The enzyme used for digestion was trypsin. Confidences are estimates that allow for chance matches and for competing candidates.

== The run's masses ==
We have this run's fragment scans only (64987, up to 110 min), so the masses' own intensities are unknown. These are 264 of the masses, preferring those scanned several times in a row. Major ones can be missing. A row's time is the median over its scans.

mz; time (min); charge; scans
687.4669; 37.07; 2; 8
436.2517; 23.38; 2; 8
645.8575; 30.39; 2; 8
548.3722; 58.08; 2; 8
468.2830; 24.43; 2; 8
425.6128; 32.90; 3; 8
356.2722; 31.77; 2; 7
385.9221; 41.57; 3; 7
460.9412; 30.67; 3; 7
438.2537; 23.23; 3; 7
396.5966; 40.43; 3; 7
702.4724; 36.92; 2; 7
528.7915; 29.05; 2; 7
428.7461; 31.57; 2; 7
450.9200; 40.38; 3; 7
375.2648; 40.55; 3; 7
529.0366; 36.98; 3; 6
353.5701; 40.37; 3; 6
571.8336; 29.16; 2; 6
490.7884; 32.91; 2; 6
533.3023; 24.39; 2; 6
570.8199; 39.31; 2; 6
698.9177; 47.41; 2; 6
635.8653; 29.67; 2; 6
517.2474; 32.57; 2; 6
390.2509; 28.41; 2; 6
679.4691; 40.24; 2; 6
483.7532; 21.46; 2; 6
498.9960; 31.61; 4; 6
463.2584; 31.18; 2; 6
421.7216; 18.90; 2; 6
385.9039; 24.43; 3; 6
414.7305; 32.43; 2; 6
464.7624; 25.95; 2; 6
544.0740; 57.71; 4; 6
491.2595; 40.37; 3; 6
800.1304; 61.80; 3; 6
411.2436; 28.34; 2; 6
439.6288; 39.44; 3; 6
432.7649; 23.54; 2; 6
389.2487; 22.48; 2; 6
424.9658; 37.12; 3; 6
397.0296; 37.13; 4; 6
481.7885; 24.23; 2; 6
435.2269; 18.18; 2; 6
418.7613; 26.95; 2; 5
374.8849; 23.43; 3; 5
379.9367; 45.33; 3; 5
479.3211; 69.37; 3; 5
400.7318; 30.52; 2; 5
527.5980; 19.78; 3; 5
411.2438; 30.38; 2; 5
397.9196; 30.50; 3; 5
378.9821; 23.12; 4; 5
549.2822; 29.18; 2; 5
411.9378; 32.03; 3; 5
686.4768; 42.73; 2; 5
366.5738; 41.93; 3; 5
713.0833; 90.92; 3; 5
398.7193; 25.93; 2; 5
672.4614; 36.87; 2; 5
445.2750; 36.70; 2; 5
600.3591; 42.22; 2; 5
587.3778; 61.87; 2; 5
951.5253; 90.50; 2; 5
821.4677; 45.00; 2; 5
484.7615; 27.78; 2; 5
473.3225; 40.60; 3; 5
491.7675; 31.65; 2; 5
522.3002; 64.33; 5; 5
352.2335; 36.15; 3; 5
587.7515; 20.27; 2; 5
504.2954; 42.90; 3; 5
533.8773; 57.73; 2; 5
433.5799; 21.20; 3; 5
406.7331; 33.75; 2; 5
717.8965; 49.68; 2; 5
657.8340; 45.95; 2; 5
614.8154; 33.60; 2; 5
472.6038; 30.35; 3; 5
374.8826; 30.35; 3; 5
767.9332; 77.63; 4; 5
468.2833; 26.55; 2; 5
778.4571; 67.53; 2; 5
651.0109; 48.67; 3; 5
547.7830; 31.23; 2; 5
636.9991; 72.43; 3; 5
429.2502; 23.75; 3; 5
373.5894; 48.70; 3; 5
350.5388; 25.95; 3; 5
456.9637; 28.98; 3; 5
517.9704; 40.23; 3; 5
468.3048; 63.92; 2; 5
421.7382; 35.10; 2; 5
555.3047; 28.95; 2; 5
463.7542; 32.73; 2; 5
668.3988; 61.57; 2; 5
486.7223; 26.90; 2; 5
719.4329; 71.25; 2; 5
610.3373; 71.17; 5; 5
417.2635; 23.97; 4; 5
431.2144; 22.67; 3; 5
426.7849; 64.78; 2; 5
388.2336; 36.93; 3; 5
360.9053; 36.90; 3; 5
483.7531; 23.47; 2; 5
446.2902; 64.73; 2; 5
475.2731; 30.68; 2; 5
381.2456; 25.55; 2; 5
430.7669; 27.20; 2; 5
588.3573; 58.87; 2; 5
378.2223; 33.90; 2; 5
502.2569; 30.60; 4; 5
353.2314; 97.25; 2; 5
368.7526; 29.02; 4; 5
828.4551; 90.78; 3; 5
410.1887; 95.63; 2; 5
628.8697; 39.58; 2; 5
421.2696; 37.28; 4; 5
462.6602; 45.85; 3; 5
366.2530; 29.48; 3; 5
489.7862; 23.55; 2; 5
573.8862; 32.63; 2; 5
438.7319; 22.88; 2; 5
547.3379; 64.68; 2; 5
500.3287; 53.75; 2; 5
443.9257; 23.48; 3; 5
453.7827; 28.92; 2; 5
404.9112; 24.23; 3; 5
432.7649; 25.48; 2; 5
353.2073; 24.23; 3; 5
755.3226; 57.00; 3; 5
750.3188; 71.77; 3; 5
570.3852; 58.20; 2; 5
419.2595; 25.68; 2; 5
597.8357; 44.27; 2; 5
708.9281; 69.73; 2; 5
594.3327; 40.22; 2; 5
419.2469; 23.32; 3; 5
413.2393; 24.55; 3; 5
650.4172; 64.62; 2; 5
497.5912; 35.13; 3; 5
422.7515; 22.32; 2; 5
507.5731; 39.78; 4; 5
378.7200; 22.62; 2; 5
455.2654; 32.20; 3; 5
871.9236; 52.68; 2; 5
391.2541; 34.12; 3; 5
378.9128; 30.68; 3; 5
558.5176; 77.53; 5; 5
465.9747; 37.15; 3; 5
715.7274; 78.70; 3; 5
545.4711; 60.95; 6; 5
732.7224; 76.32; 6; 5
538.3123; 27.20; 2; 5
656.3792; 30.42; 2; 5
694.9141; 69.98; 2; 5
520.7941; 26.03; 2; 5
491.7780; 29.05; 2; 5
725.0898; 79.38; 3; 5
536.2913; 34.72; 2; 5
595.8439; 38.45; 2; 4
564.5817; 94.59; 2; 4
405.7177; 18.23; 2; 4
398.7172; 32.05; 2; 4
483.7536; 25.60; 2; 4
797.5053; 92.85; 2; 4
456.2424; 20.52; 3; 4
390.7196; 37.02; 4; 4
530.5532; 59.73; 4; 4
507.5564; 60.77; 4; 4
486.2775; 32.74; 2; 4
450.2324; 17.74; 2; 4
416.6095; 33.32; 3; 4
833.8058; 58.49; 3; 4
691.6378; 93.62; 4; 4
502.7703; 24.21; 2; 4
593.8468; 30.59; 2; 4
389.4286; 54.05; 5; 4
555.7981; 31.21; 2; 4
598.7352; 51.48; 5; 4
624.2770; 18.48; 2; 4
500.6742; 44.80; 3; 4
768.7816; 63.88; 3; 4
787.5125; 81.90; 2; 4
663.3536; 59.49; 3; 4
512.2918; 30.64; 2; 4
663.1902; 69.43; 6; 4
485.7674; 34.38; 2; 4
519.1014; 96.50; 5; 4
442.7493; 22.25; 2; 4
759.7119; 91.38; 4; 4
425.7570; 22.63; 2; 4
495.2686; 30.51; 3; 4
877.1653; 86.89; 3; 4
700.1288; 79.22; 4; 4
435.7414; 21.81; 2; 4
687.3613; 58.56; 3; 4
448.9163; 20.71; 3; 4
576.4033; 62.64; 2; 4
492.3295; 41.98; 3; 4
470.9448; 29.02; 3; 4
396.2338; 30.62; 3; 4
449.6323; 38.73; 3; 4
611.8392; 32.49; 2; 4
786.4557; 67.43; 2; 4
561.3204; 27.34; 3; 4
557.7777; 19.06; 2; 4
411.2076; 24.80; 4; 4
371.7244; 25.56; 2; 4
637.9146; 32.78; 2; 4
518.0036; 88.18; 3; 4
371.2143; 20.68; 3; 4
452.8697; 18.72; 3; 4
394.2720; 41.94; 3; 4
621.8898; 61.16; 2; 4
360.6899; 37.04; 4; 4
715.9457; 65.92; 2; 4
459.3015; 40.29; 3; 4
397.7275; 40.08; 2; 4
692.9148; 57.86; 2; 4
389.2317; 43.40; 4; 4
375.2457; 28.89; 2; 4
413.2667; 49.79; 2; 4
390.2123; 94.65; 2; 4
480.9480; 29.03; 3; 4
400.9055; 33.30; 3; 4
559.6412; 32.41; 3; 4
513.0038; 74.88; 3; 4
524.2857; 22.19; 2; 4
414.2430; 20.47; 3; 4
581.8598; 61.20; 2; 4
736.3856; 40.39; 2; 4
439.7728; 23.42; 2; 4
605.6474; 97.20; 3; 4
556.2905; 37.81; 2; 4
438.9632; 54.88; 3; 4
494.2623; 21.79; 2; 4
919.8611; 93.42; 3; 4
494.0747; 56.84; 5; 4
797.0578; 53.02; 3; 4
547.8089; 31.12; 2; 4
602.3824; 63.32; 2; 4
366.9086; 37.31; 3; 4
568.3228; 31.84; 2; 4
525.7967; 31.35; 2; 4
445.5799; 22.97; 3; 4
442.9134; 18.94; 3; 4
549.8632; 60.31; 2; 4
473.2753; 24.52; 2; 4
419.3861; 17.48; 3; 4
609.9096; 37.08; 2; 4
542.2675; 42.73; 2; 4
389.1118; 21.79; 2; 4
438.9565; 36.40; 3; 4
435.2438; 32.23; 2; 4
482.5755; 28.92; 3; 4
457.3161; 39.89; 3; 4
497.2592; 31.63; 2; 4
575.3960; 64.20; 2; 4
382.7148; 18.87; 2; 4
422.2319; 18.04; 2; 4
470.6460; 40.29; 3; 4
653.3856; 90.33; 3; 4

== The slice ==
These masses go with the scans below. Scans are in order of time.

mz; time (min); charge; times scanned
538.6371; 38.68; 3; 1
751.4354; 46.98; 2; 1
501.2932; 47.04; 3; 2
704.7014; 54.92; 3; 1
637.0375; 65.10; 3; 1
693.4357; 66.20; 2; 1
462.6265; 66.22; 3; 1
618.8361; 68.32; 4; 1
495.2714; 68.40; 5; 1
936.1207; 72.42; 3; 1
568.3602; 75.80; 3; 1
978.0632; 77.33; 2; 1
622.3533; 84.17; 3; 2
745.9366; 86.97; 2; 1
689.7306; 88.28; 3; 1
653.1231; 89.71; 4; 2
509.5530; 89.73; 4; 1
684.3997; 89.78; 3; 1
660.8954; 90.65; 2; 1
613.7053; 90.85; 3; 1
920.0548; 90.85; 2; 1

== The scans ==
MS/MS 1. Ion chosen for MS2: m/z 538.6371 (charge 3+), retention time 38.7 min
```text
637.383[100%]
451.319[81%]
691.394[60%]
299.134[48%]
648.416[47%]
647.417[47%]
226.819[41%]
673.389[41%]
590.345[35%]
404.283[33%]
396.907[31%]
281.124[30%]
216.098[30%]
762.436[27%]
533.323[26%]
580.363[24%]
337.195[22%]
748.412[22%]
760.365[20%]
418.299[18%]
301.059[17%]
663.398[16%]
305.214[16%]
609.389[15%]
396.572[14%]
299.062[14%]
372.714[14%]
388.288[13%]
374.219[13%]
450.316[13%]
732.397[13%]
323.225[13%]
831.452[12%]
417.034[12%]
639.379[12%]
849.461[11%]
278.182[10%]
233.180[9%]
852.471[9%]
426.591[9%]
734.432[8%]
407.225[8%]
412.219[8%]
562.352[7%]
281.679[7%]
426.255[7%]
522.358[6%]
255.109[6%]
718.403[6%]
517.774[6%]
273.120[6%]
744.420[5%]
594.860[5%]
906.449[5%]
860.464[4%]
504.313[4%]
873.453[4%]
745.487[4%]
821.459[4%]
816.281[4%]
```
Best candidate: [TMTpro]-VEGTASQGQ[Deamidated]K[TMTpro]
Estimated confidence: firm
Competing matches: nothing close
Explained peaks: {"216.098": "SQ internal", "255.109": "SQG-H2O internal", "273.120": "SQG internal", "305.214": "cleaved tag", "404.283": "b1", "451.319": "y1", "533.323": "b2", "562.352": "a3", "580.363": "y2", "590.345": "b3", "637.383": "y3", "663.398": "a4", "673.389": "b4-H2O", "691.394": "b4", "734.432": "a5", "744.420": "b5-H2O", "748.412": "y4-NH3", "762.436": "b5", "831.452": "b6-H2O", "849.461": "b6", "852.471": "y5"}

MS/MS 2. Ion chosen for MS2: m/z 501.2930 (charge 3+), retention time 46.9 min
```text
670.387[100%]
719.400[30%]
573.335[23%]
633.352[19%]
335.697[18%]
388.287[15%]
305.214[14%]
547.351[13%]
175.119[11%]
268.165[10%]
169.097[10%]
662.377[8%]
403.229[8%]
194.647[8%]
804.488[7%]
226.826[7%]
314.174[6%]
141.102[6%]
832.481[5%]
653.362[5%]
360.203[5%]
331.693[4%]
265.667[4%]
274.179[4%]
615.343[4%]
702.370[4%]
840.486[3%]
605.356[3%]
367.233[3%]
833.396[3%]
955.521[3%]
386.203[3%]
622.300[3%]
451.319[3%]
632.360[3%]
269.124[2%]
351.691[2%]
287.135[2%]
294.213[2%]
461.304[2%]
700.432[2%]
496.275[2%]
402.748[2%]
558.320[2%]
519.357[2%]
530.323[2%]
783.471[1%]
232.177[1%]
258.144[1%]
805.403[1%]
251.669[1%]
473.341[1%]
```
Best candidate: NK[TMTpro]DGIPAVVER
Estimated confidence: firm
Competing matches: nothing close
Explained peaks: {"141.102": "PA-CO internal", "169.097": "PA internal", "175.119": "y1", "265.667": "b2-NH3(2+)", "268.165": "GIP internal", "274.179": "b2(2+)", "287.135": "y2-NH3", "305.214": "cleaved tag", "331.693": "b3(2+)", "335.697": "y6(2+)", "351.691": "b4-NH3(2+)", "360.203": "b4(2+)", "367.233": "PAVV internal", "386.203": "y3-NH3", "403.229": "y3", "496.275": "PAVVE internal", "519.357": "a2", "530.323": "b2-NH3", "547.351": "b2", "573.335": "y5", "605.356": "K[TMTpro]DG internal", "653.362": "y6-NH3", "662.377": "b3", "670.387": "y6", "702.370": "b4-NH3", "719.400": "b4", "783.471": "y7", "804.488": "a5", "832.481": "b5", "840.486": "y8", "955.521": "y9"}

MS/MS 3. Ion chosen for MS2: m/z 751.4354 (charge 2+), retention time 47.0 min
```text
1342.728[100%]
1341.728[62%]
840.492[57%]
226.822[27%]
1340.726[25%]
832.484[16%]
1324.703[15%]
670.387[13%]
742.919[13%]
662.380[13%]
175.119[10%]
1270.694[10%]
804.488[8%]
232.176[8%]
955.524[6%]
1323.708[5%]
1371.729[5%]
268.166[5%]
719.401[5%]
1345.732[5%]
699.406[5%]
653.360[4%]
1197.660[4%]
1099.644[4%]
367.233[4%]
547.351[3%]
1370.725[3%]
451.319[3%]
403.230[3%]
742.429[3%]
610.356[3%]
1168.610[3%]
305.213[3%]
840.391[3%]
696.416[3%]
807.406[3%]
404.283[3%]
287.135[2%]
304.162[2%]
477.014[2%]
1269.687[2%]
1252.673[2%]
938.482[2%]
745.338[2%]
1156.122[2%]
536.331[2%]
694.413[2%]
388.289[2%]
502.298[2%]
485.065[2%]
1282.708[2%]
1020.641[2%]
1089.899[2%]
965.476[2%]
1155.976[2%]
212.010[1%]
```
Same neutral mass as scan 2, at another charge and at about the same time. The peaks in common include scan 2's b3, b4, b5, y1, y3, y6, y8 and y9.
Best candidate: NK[TMTpro]DGIPAVVER
Estimated confidence: firm
Competing matches: nothing close
Explained peaks: {"175.119": "y1", "268.166": "GIP internal", "287.135": "y2-NH3", "304.162": "y2", "305.213": "cleaved tag", "367.233": "PAVV internal", "403.230": "y3", "502.298": "y4", "547.351": "b2", "653.360": "y6-NH3", "662.380": "b3", "670.387": "y6", "694.413": "y10(2+)", "719.401": "b4", "742.429": "precursor-H2O(2+)", "742.919": "precursor-NH3(2+)", "804.488": "a5", "832.484": "b5", "840.492": "y8", "955.524": "y9", "1099.644": "b8"}

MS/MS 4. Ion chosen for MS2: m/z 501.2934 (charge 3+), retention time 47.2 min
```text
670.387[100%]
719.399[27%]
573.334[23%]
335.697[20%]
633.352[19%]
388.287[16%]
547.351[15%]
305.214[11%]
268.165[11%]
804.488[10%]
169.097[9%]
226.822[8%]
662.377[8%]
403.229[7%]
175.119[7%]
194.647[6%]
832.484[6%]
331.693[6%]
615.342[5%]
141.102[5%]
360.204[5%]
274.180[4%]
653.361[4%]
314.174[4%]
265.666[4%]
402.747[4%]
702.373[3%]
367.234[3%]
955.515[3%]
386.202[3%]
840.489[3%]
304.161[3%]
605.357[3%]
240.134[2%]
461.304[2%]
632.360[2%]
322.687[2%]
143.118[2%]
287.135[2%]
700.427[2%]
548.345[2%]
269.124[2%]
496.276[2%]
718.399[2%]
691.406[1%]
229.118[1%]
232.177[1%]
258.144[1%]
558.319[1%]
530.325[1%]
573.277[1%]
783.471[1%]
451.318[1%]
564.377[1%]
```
The same precursor as scan 2 and at about the same time. The peaks in common include scan 2's y1, y3, y5, y6, y6(2+), y7, y8 and y9.
Best candidate: NK[TMTpro]DGIPAVVER
Estimated confidence: firm
Competing matches: nothing close
Explained peaks: {"141.102": "PA-CO internal", "169.097": "PA internal", "175.119": "y1", "229.118": "VE internal", "265.666": "b2-NH3(2+)", "268.165": "GIP internal", "274.180": "b2(2+)", "287.135": "y2-NH3", "304.161": "y2", "305.214": "cleaved tag", "322.687": "b3-H2O(2+)", "331.693": "b3(2+)", "335.697": "y6(2+)", "360.204": "b4(2+)", "367.234": "PAVV internal", "386.202": "y3-NH3", "403.229": "y3", "496.276": "PAVVE internal", "530.325": "b2-NH3", "547.351": "b2", "573.334": "y5", "605.357": "K[TMTpro]DG internal", "653.361": "y6-NH3", "662.377": "b3", "670.387": "y6", "691.406": "a4", "702.373": "b4-NH3", "719.399": "b4", "783.471": "y7", "804.488": "a5", "832.484": "b5", "840.489": "y8", "955.515": "y9"}

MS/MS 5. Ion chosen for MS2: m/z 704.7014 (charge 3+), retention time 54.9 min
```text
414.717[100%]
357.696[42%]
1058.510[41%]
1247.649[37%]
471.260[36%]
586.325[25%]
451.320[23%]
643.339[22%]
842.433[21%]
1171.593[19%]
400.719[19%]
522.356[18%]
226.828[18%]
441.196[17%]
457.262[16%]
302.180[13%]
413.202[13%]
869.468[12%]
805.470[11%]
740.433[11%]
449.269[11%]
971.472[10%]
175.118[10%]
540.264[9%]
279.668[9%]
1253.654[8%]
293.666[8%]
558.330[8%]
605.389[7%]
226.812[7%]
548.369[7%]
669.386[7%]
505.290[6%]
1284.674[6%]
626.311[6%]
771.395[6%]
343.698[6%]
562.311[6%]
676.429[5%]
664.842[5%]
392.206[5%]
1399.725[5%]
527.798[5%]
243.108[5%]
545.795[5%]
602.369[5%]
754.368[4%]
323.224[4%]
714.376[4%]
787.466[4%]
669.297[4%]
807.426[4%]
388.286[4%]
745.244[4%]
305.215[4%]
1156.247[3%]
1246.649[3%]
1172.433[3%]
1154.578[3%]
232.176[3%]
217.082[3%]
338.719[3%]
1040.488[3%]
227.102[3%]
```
Best candidate: [TMTpro]-SGHQNLLSEAQPELER
Estimated confidence: firm
Competing matches: nothing close
Explained peaks: {"175.118": "y1", "217.082": "SE internal", "227.102": "PE internal", "243.108": "QN internal", "293.666": "b3(2+)", "305.215": "cleaved tag", "357.696": "b4(2+)", "413.202": "y7-NH3(2+)", "414.717": "b5(2+)", "449.269": "b2", "471.260": "b6(2+)", "527.798": "b7(2+)", "558.330": "a3", "562.311": "b8-H2O(2+)", "586.325": "b3", "626.311": "y5-NH3", "643.339": "y5", "714.376": "b4", "754.368": "y6-NH3", "771.395": "y6", "842.433": "y7", "971.472": "y8", "1040.488": "y9-H2O", "1058.510": "y9", "1171.593": "y10", "1253.654": "b9-NH3", "1284.674": "y11"}

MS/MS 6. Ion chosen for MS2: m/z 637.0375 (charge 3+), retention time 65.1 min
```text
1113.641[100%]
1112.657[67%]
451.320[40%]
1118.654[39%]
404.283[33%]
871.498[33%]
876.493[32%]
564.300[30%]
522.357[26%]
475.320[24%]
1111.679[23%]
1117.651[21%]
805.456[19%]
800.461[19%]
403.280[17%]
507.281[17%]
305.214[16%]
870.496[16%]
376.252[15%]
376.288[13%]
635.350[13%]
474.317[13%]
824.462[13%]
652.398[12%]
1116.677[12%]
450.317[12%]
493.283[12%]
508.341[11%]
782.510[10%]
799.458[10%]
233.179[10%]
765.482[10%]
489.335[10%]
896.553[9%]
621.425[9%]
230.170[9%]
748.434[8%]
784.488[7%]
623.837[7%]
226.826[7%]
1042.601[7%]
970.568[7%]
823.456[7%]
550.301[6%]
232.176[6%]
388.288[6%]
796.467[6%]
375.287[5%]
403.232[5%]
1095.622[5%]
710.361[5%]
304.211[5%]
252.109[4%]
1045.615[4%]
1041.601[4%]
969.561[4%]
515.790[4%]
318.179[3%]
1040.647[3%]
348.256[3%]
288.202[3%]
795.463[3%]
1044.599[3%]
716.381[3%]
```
Best candidate: [TMTpro]-AMQLGAHNFIAK[TMTpro]
Estimated confidence: firm
Competing matches: nothing close
Explained peaks: {"305.214": "cleaved tag", "348.256": "a1", "376.252": "b1", "451.320": "y1", "507.281": "b7(2+)", "522.357": "y2", "564.300": "b8(2+)", "635.350": "b3", "748.434": "b4", "765.482": "y4-NH3", "782.510": "y4", "805.456": "b5", "876.493": "b6", "896.553": "y5"}

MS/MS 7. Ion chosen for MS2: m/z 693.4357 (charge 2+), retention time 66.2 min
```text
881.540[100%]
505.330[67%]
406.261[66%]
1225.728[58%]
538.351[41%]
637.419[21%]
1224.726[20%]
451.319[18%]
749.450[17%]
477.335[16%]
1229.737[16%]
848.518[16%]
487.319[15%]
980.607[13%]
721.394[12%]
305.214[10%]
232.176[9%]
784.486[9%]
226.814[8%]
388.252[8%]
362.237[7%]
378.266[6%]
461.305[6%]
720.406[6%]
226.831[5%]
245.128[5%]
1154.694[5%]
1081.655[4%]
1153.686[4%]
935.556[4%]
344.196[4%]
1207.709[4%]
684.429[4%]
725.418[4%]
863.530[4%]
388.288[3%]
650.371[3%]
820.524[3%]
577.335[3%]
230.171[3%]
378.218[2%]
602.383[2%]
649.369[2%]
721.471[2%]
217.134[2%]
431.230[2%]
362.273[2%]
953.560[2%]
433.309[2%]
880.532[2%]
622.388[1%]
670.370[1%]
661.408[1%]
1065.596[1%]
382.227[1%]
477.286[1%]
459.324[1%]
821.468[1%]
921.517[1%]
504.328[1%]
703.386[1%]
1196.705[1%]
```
Best candidate: [TMTpro]-TVPFVSK[TMTpro]
Estimated confidence: firm
Competing matches: nothing close
Explained peaks: {"217.134": "PF-CO internal", "245.128": "PF internal", "305.214": "cleaved tag", "344.196": "VPF internal", "378.266": "a1", "406.261": "b1", "431.230": "PFVS internal", "433.309": "y1-H2O", "451.319": "y1", "477.335": "a2", "487.319": "b2-H2O", "505.330": "b2", "538.351": "y2", "602.383": "b3", "637.419": "y3", "684.429": "precursor-H2O(2+)", "749.450": "b4", "784.486": "y4", "820.524": "a5", "848.518": "b5", "863.530": "y5-H2O", "881.540": "y5", "935.556": "b6", "980.607": "y6"}

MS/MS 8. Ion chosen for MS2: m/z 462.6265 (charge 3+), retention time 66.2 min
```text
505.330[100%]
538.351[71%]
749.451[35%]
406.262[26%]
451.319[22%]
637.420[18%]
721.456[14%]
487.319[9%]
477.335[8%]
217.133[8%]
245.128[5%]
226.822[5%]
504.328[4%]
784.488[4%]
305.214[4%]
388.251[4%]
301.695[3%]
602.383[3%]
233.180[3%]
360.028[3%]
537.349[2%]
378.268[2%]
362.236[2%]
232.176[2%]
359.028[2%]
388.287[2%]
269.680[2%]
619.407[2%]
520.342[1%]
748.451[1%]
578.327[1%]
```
Same neutral mass as scan 7, in a different charge state and at about the same time. Shared peaks include scan 7's b1, b2, b3, b4, y1, y2, y3 and y4.
Best candidate: [TMTpro]-TVPFVSK[TMTpro]
Estimated confidence: firm
Competing matches: nothing close
Explained peaks: {"217.133": "PF-CO internal", "245.128": "PF internal", "269.680": "y2(2+)", "305.214": "cleaved tag", "378.268": "a1", "406.262": "b1", "451.319": "y1", "477.335": "a2", "487.319": "b2-H2O", "505.330": "b2", "520.342": "y2-H2O", "538.351": "y2", "602.383": "b3", "619.407": "y3-H2O", "637.420": "y3", "721.456": "a4", "749.451": "b4", "784.488": "y4"}

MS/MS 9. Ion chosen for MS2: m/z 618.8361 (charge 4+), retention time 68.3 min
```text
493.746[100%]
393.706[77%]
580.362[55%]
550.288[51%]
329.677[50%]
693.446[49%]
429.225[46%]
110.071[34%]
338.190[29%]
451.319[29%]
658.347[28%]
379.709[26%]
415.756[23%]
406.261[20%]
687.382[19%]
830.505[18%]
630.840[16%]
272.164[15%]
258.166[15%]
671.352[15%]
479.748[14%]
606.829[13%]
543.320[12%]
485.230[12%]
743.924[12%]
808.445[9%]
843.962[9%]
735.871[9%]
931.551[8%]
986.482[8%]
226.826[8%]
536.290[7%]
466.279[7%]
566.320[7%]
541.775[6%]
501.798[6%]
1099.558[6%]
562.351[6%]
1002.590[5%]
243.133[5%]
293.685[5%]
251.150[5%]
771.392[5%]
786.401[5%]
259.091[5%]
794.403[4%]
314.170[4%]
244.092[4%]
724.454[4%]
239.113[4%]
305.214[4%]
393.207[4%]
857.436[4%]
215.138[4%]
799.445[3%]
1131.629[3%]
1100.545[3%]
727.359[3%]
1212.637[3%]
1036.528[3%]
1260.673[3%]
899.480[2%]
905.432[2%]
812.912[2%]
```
Best candidate: [TMTpro]-THDQAELIEEATHLEK[TMTpro]
Estimated confidence: firm
Competing matches: nothing close
Explained peaks: {"110.071": "H immonium", "215.138": "EL-CO internal", "239.113": "TH internal", "243.133": "EL internal", "244.092": "DQ internal", "251.150": "HL internal", "259.091": "EE internal", "272.164": "b2(2+)", "305.214": "cleaved tag", "314.170": "AEL internal", "329.677": "b3(2+)", "393.706": "b4(2+)", "406.261": "b1", "415.756": "y4(2+)", "429.225": "b5(2+)", "451.319": "y1", "466.279": "y5(2+)", "485.230": "b6-NH3(2+)", "493.746": "b6(2+)", "501.798": "y6(2+)", "541.775": "b7-NH3(2+)", "543.320": "b2", "550.288": "b7(2+)", "562.351": "y2-H2O", "566.320": "y7(2+)", "580.362": "y2", "606.829": "b8(2+)", "630.840": "y8(2+)", "658.347": "b3", "671.352": "b9(2+)", "687.382": "y9(2+)", "693.446": "y3", "727.359": "b10-NH3(2+)", "735.871": "b10(2+)", "743.924": "y10(2+)", "771.392": "b11(2+)", "786.401": "b4", "799.445": "y11-H2O(2+)", "808.445": "y11(2+)", "812.912": "b12-H2O(2+)", "830.505": "y4", "843.962": "y12(2+)", "857.436": "b5", "899.480": "y13-NH3(2+)", "931.551": "y5", "986.482": "b6", "1002.590": "y6", "1099.558": "b7", "1131.629": "y7", "1260.673": "y8"}

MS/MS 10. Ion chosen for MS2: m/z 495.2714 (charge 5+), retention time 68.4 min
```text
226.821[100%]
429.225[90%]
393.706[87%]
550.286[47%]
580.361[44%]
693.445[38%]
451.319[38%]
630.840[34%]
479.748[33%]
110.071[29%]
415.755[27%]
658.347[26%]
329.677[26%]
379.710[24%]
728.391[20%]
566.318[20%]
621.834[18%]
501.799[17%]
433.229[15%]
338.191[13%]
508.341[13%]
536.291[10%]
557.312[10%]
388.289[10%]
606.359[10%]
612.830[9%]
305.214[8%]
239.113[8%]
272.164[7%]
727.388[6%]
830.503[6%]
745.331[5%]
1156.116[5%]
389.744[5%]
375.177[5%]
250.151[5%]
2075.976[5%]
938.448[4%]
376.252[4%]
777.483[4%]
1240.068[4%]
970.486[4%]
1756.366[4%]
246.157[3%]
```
The same neutral mass as scan 9, at another charge and at about the same time. The peaks in common include scan 9's y1, y2, y3, y4, y4(2+), y6(2+), y7(2+) and y8(2+).
Best candidate: [TMTpro]-THDQAELIEEATHLEK[TMTpro]
Estimated confidence: firm
Competing matches: nothing close
Explained peaks: {"110.071": "H immonium", "239.113": "TH internal", "272.164": "b2(2+)", "305.214": "cleaved tag", "329.677": "b3(2+)", "393.706": "b4(2+)", "415.755": "y4(2+)", "429.225": "b5(2+)", "451.319": "y1", "501.799": "y6(2+)", "550.286": "b7(2+)", "557.312": "y7-H2O(2+)", "566.318": "y7(2+)", "580.361": "y2", "621.834": "y8-H2O(2+)", "630.840": "y8(2+)", "658.347": "b3", "693.445": "y3", "830.503": "y4"}

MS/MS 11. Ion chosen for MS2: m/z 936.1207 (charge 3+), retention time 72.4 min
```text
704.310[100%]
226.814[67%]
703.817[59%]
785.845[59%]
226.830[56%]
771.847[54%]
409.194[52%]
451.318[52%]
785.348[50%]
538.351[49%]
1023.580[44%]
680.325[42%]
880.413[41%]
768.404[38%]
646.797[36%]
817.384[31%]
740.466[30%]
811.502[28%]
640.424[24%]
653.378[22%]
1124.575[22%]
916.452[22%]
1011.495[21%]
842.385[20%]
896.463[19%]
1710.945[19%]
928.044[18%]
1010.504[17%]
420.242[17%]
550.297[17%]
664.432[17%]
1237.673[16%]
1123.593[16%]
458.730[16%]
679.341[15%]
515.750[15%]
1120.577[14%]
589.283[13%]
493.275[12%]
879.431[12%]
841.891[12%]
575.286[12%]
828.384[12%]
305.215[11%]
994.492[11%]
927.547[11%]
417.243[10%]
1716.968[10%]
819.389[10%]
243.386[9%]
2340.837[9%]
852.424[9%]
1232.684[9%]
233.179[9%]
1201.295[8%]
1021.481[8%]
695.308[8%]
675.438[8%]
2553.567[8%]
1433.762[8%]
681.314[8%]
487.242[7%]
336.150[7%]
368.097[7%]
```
Best candidate: [TMTpro]-DMEH[Oxidation]VGGFDNFILN[Deamidated]QDDSK[TMTpro]
Estimated confidence: good
Competing matches: nothing close
Explained peaks: {"305.215": "cleaved tag", "420.242": "b1", "451.318": "y1", "538.351": "y2", "653.378": "y3", "680.325": "b3", "768.404": "y4", "785.348": "b11(2+)", "785.845": "b11(2+) M+1", "841.891": "b12(2+)", "842.385": "b12(2+) M+1", "879.431": "y5-NH3", "896.463": "y5", "1011.495": "y6", "1124.575": "y7"}

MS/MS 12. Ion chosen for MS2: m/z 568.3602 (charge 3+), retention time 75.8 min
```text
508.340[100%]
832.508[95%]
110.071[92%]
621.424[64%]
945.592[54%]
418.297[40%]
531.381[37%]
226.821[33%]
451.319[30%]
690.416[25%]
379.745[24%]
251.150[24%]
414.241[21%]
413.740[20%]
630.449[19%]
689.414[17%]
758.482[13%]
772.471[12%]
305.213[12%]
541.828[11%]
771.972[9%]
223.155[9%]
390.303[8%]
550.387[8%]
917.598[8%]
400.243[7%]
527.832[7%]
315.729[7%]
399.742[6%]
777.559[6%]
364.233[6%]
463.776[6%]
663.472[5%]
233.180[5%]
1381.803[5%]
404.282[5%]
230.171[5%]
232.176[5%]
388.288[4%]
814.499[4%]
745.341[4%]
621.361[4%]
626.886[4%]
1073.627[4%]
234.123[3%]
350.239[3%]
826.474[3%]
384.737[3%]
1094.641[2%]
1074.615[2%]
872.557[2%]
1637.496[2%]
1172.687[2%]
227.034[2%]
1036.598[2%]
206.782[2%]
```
Best candidate: [TMTpro]-IIVSDLHLGK[TMTpro]
Estimated confidence: good
Competing matches: nothing close
Explained peaks: {"110.071": "H immonium", "223.155": "LH-CO internal", "251.150": "LH internal", "305.213": "cleaved tag", "364.233": "LHL internal", "379.745": "y4(2+)", "390.303": "a1", "418.297": "b1", "451.319": "y1", "508.340": "y2", "531.381": "b2", "541.828": "b7(2+)", "621.424": "y3", "626.886": "b9(2+)", "630.449": "b3", "758.482": "y4", "814.499": "b5-H2O", "832.508": "b5", "917.598": "a6", "945.592": "b6", "1073.627": "y7", "1172.687": "y8"}

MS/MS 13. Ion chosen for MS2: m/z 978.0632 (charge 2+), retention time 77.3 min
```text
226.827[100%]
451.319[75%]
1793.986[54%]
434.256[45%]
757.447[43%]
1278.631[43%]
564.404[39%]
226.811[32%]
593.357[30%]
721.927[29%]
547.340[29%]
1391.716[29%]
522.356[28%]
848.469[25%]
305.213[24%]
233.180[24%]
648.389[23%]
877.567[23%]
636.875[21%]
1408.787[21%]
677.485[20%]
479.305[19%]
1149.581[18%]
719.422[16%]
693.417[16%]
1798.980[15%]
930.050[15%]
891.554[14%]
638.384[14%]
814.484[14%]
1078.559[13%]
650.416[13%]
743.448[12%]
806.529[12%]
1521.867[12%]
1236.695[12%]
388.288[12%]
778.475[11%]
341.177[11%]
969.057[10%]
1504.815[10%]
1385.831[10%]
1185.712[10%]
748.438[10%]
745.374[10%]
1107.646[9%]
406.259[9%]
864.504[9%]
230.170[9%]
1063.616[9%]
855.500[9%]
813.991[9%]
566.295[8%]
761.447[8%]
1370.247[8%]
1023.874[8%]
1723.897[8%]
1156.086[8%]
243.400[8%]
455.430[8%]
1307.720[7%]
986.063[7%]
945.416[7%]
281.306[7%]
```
Best candidate: [TMTpro]-EITAEETAELLK[TMTpro]
Estimated confidence: firm
Competing matches: nothing close
Explained peaks: {"305.213": "cleaved tag", "406.259": "a1", "434.256": "b1", "451.319": "y1", "547.340": "b2", "564.404": "y2", "648.389": "b3", "677.485": "y3", "719.422": "b4", "761.447": "y11(2+)", "806.529": "y4", "848.469": "b5", "877.567": "y5", "969.057": "precursor-H2O(2+)", "1078.559": "b7", "1107.646": "y7", "1149.581": "b8", "1236.695": "y8", "1278.631": "b9", "1307.720": "y9", "1391.716": "b10", "1408.787": "y10", "1504.815": "b11", "1521.867": "y11"}

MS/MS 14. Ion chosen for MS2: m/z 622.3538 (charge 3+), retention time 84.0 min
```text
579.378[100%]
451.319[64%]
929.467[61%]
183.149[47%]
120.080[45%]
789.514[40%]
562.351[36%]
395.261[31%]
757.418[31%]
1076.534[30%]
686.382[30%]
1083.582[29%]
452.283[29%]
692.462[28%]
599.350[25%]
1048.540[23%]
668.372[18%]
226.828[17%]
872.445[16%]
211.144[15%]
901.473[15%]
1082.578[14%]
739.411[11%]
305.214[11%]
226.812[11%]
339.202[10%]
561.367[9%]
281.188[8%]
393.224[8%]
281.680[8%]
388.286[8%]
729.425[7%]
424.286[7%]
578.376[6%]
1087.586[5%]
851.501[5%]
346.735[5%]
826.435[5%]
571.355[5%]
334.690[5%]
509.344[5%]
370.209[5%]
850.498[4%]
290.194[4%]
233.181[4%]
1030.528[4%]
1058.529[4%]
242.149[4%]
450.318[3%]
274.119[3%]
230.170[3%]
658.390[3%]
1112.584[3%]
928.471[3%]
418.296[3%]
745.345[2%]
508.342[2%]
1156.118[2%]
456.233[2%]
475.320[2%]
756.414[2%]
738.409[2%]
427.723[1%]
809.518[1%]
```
Best candidate: [TMTpro]-FFSAN[Deamidated]GFPIQK[TMTpro]
Estimated confidence: firm
Competing matches: nothing close
Explained peaks: {"120.080": "F immonium", "183.149": "PI-CO internal", "211.144": "PI internal", "242.149": "IQ internal", "281.680": "y2-NH3(2+)", "290.194": "y2(2+)", "305.214": "cleaved tag", "339.202": "PIQ internal", "346.735": "y3(2+)", "395.261": "y4(2+)", "424.286": "a1", "451.319": "y1", "452.283": "b1", "561.367": "y2-H2O", "562.351": "y2-NH3", "571.355": "a2", "579.378": "y2", "599.350": "b2", "658.390": "a3", "668.372": "b3-H2O", "686.382": "b3", "692.462": "y3", "729.425": "a4", "739.411": "b4-H2O", "757.418": "b4", "789.514": "y4", "872.445": "b5", "901.473": "a6", "929.467": "b6", "1048.540": "a7", "1058.529": "b7-H2O", "1076.534": "b7"}

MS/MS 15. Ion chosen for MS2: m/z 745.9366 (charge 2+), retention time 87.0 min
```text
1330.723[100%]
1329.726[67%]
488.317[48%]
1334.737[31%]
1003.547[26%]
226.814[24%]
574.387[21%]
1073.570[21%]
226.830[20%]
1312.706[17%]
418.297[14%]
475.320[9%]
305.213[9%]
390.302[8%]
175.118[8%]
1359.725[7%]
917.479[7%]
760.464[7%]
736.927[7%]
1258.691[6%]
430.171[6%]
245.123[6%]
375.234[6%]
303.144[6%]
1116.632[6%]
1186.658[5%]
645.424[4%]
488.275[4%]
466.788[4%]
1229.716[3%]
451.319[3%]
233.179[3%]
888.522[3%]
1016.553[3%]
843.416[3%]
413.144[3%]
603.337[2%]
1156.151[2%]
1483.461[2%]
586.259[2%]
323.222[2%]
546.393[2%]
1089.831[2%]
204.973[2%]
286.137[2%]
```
Best candidate: [TMTpro]-LGVWQDILSR
Estimated confidence: firm
Competing matches: nothing close
Explained peaks: {"175.118": "y1", "245.123": "y2-NH3", "305.213": "cleaved tag", "375.234": "y3", "390.302": "a1", "418.297": "b1", "430.171": "WQD internal", "475.320": "b2", "488.317": "y4", "546.393": "a3", "574.387": "b3", "603.337": "y5", "736.927": "precursor-H2O(2+)", "760.464": "b4", "888.522": "b5", "917.479": "y7", "1003.547": "b6", "1016.553": "y8", "1073.570": "y9", "1116.632": "b7", "1229.716": "b8"}

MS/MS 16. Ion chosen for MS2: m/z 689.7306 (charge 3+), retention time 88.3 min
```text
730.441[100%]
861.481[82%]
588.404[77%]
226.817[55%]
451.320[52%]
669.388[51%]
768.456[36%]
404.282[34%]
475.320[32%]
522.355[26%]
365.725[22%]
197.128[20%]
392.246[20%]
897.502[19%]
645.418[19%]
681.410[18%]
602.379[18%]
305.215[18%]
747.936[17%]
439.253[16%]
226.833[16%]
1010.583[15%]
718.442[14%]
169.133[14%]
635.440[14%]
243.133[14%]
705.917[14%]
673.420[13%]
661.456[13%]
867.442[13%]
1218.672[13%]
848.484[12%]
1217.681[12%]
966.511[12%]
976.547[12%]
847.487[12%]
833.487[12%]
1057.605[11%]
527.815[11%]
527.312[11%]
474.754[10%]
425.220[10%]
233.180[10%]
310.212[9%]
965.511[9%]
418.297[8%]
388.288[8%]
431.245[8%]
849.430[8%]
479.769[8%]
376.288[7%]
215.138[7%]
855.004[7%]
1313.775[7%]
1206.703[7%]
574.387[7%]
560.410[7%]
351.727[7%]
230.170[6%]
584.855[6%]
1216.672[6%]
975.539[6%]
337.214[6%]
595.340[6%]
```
Best candidate: [TMTpro]-SPIAGMPVLEVW[Dioxidation]K[TMTpro]
Estimated confidence: good
Competing matches: nothing close
Explained peaks: {"305.215": "cleaved tag", "310.212": "PVL internal", "392.246": "b1", "439.253": "PVLE internal", "451.320": "y1", "574.387": "a3", "595.340": "y7-NH3(2+)", "602.379": "b3", "669.388": "y2", "673.420": "b4", "730.441": "b5", "768.456": "y3", "833.487": "a6", "861.481": "b6", "897.502": "y4", "1010.583": "y5", "1057.605": "b8", "1206.703": "y7"}

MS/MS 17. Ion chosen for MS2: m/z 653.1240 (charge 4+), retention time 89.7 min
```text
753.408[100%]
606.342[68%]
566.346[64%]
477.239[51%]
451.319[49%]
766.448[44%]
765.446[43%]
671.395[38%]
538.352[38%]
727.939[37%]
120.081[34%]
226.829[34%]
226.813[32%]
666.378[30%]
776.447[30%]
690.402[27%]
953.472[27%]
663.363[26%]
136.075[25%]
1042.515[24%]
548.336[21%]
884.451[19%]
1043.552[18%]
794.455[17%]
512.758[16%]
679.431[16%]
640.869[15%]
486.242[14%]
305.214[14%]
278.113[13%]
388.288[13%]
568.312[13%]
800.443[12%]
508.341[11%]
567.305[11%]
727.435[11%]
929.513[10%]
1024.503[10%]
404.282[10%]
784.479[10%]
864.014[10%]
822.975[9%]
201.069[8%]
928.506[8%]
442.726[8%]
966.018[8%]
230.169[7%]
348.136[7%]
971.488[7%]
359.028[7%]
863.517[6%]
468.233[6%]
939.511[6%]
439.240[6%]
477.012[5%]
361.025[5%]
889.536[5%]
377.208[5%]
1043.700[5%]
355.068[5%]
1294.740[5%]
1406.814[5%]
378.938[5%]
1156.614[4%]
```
Best candidate: [TMTpro]-VSDFMSALLDK[TMTpro]DIDK[TMTpro]
Estimated confidence: firm
Competing matches: nothing close
Explained peaks: {"120.081": "F immonium", "305.214": "cleaved tag", "404.282": "b1", "451.319": "y1", "548.336": "y2-H2O", "566.346": "y2", "606.342": "b3", "663.363": "DK[TMTpro]D internal", "671.395": "y6(2+)", "679.431": "y3", "727.939": "y7(2+)", "753.408": "b4", "776.447": "y4-H2O", "784.479": "y8(2+)", "794.455": "y4", "863.517": "y10(2+)", "864.014": "y10(2+) M+1", "884.451": "b5", "953.472": "b6-H2O", "966.018": "b12(2+)", "971.488": "b6", "1024.503": "b7-H2O", "1042.515": "b7"}

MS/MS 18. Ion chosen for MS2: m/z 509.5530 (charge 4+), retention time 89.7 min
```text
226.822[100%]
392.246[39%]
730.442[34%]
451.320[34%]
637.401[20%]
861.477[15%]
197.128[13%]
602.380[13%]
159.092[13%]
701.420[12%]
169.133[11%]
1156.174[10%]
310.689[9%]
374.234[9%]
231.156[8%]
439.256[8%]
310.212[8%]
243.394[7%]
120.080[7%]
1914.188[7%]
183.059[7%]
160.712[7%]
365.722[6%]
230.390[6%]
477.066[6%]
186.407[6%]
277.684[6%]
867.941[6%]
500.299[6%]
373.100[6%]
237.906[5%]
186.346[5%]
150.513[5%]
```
Against scan 16, this peptide measures about 31.99 Da lighter. The peaks in common include that scan's b1, b3, b5, b6 and y1. Shifted by that mass: scan 16's y2 to 637.401.
Best candidate: [TMTpro]-SPIAGMPVLEVWK[TMTpro]
Estimated confidence: firm
Competing matches: nothing close
Explained peaks: {"159.092": "W immonium", "310.212": "PVL internal", "310.689": "y2-NH3(2+)", "392.246": "b1", "439.256": "PVLE internal", "451.320": "y1", "602.380": "b3", "637.401": "y2", "730.442": "b5", "861.477": "b6"}

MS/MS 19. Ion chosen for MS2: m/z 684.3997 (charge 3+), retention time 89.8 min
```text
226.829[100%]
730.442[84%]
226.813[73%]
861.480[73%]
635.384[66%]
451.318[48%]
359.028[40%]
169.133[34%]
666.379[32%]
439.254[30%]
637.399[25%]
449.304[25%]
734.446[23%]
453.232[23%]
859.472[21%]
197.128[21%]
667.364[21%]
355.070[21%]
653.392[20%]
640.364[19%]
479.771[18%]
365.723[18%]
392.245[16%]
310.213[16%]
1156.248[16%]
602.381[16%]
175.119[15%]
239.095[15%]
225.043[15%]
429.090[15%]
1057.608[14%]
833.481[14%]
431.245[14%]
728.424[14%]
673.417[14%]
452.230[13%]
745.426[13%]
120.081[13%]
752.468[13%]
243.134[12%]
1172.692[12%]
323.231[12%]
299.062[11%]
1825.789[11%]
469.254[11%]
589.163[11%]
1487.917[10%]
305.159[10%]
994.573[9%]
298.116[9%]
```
Relative to scan 18, this peptide measures about 15.99 Da heavier. Recurring here: scan 18's b1, b3, b5, b6 and y1. Shifted by that mass: that scan's y2 to 653.392.
Best candidate: [TMTpro]-SPIAGMPVLEVW[Oxidation]K[TMTpro]
Estimated confidence: fair
Competing matches: nothing close
Explained peaks: {"310.213": "PVL internal", "392.245": "b1", "439.254": "PVLE internal", "451.318": "y1", "602.381": "b3", "635.384": "y2-H2O", "653.392": "y2", "673.417": "b4", "730.442": "b5", "734.446": "y3-H2O", "833.481": "a6", "861.480": "b6", "1057.608": "b8", "1172.692": "y7-H2O"}

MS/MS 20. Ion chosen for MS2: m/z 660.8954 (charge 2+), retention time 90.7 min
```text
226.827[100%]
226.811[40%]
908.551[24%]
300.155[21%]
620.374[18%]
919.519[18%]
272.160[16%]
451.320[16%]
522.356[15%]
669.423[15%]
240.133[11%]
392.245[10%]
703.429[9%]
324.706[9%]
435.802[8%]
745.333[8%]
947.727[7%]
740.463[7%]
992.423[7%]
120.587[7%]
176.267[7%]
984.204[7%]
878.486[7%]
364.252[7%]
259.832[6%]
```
Best candidate: no reliable match

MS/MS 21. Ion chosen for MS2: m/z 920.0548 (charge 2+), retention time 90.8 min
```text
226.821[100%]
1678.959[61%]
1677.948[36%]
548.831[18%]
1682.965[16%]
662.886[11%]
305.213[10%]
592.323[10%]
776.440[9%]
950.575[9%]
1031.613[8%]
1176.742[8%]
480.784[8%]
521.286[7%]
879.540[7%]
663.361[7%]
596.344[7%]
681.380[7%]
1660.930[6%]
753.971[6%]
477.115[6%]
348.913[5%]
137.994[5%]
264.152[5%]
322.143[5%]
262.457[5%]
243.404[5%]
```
Best candidate: [TMTpro]-SEAALLAAVLPNPLR
Estimated confidence: firm
Competing matches: nothing close
Explained peaks: {"305.213": "cleaved tag", "521.286": "b2", "592.323": "b3", "596.344": "y5", "663.361": "b4", "776.440": "b5", "879.540": "y8", "950.575": "y9", "1031.613": "b8", "1176.742": "y11"}

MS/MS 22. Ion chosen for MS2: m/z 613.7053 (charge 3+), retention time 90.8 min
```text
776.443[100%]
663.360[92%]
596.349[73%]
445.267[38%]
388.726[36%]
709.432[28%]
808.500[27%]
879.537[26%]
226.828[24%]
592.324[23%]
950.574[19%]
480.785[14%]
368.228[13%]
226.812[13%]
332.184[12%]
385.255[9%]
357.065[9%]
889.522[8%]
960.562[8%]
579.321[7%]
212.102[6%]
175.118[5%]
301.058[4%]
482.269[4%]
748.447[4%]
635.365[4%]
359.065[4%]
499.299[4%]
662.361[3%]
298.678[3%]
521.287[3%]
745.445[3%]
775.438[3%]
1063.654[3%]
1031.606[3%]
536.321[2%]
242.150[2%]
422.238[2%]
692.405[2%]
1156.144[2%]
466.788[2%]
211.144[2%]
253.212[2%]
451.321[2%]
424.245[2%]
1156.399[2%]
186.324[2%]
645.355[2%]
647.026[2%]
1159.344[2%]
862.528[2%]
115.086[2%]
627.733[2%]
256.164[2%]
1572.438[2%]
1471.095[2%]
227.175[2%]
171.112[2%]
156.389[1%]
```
The same neutral mass as scan 21, in a different charge state and at about the same time. The peaks in common include that scan's b2, b3, b4, b5, b8, y5, y8 and y9.
Best candidate: [TMTpro]-SEAALLAAVLPNPLR
Estimated confidence: firm
Competing matches: nothing close
Explained peaks: {"171.112": "AV internal", "175.118": "y1", "211.144": "LP internal", "212.102": "PN internal", "227.175": "LL internal", "242.150": "AAV internal", "256.164": "AAL internal", "298.678": "y5(2+)", "368.228": "y3-NH3", "385.255": "y3", "422.238": "LPNP internal", "482.269": "y4-NH3", "499.299": "y4", "521.287": "b2", "579.321": "y5-NH3", "592.324": "b3", "596.349": "y5", "635.365": "a4", "645.355": "b4-H2O", "663.360": "b4", "692.405": "y6-NH3", "709.432": "y6", "748.447": "a5", "776.443": "b5", "808.500": "y7", "879.537": "y8", "889.522": "b6", "950.574": "y9", "960.562": "b7", "1031.606": "b8", "1063.654": "y10"}

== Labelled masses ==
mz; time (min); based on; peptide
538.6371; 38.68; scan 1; [TMTpro]-VEGTASQGQ[Deamidated]K[TMTpro]
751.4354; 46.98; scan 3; NK[TMTpro]DGIPAVVER
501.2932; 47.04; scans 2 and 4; NK[TMTpro]DGIPAVVER
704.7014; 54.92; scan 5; [TMTpro]-SGHQNLLSEAQPELER
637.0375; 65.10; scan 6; [TMTpro]-AMQLGAHNFIAK[TMTpro]
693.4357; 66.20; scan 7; [TMTpro]-TVPFVSK[TMTpro]
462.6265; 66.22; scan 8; [TMTpro]-TVPFVSK[TMTpro]
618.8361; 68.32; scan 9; [TMTpro]-THDQAELIEEATHLEK[TMTpro]
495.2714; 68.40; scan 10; [TMTpro]-THDQAELIEEATHLEK[TMTpro]
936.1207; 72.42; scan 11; [TMTpro]-DMEH[Oxidation]VGGFDNFILN[Deamidated]QDDSK[TMTpro]
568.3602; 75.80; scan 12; [TMTpro]-IIVSDLHLGK[TMTpro]
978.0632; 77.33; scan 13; [TMTpro]-EITAEETAELLK[TMTpro]
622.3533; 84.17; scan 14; [TMTpro]-FFSAN[Deamidated]GFPIQK[TMTpro]
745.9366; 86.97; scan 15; [TMTpro]-LGVWQDILSR
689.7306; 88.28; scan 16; [TMTpro]-SPIAGMPVLEVW[Dioxidation]K[TMTpro]
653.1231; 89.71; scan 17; [TMTpro]-VSDFMSALLDK[TMTpro]DIDK[TMTpro]
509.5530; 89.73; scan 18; [TMTpro]-SPIAGMPVLEVWK[TMTpro]
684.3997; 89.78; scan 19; [TMTpro]-SPIAGMPVLEVW[Oxidation]K[TMTpro] (uncertain)
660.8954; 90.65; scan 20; unknown
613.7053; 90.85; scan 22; [TMTpro]-SEAALLAAVLPNPLR
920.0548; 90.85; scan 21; [TMTpro]-SEAALLAAVLPNPLR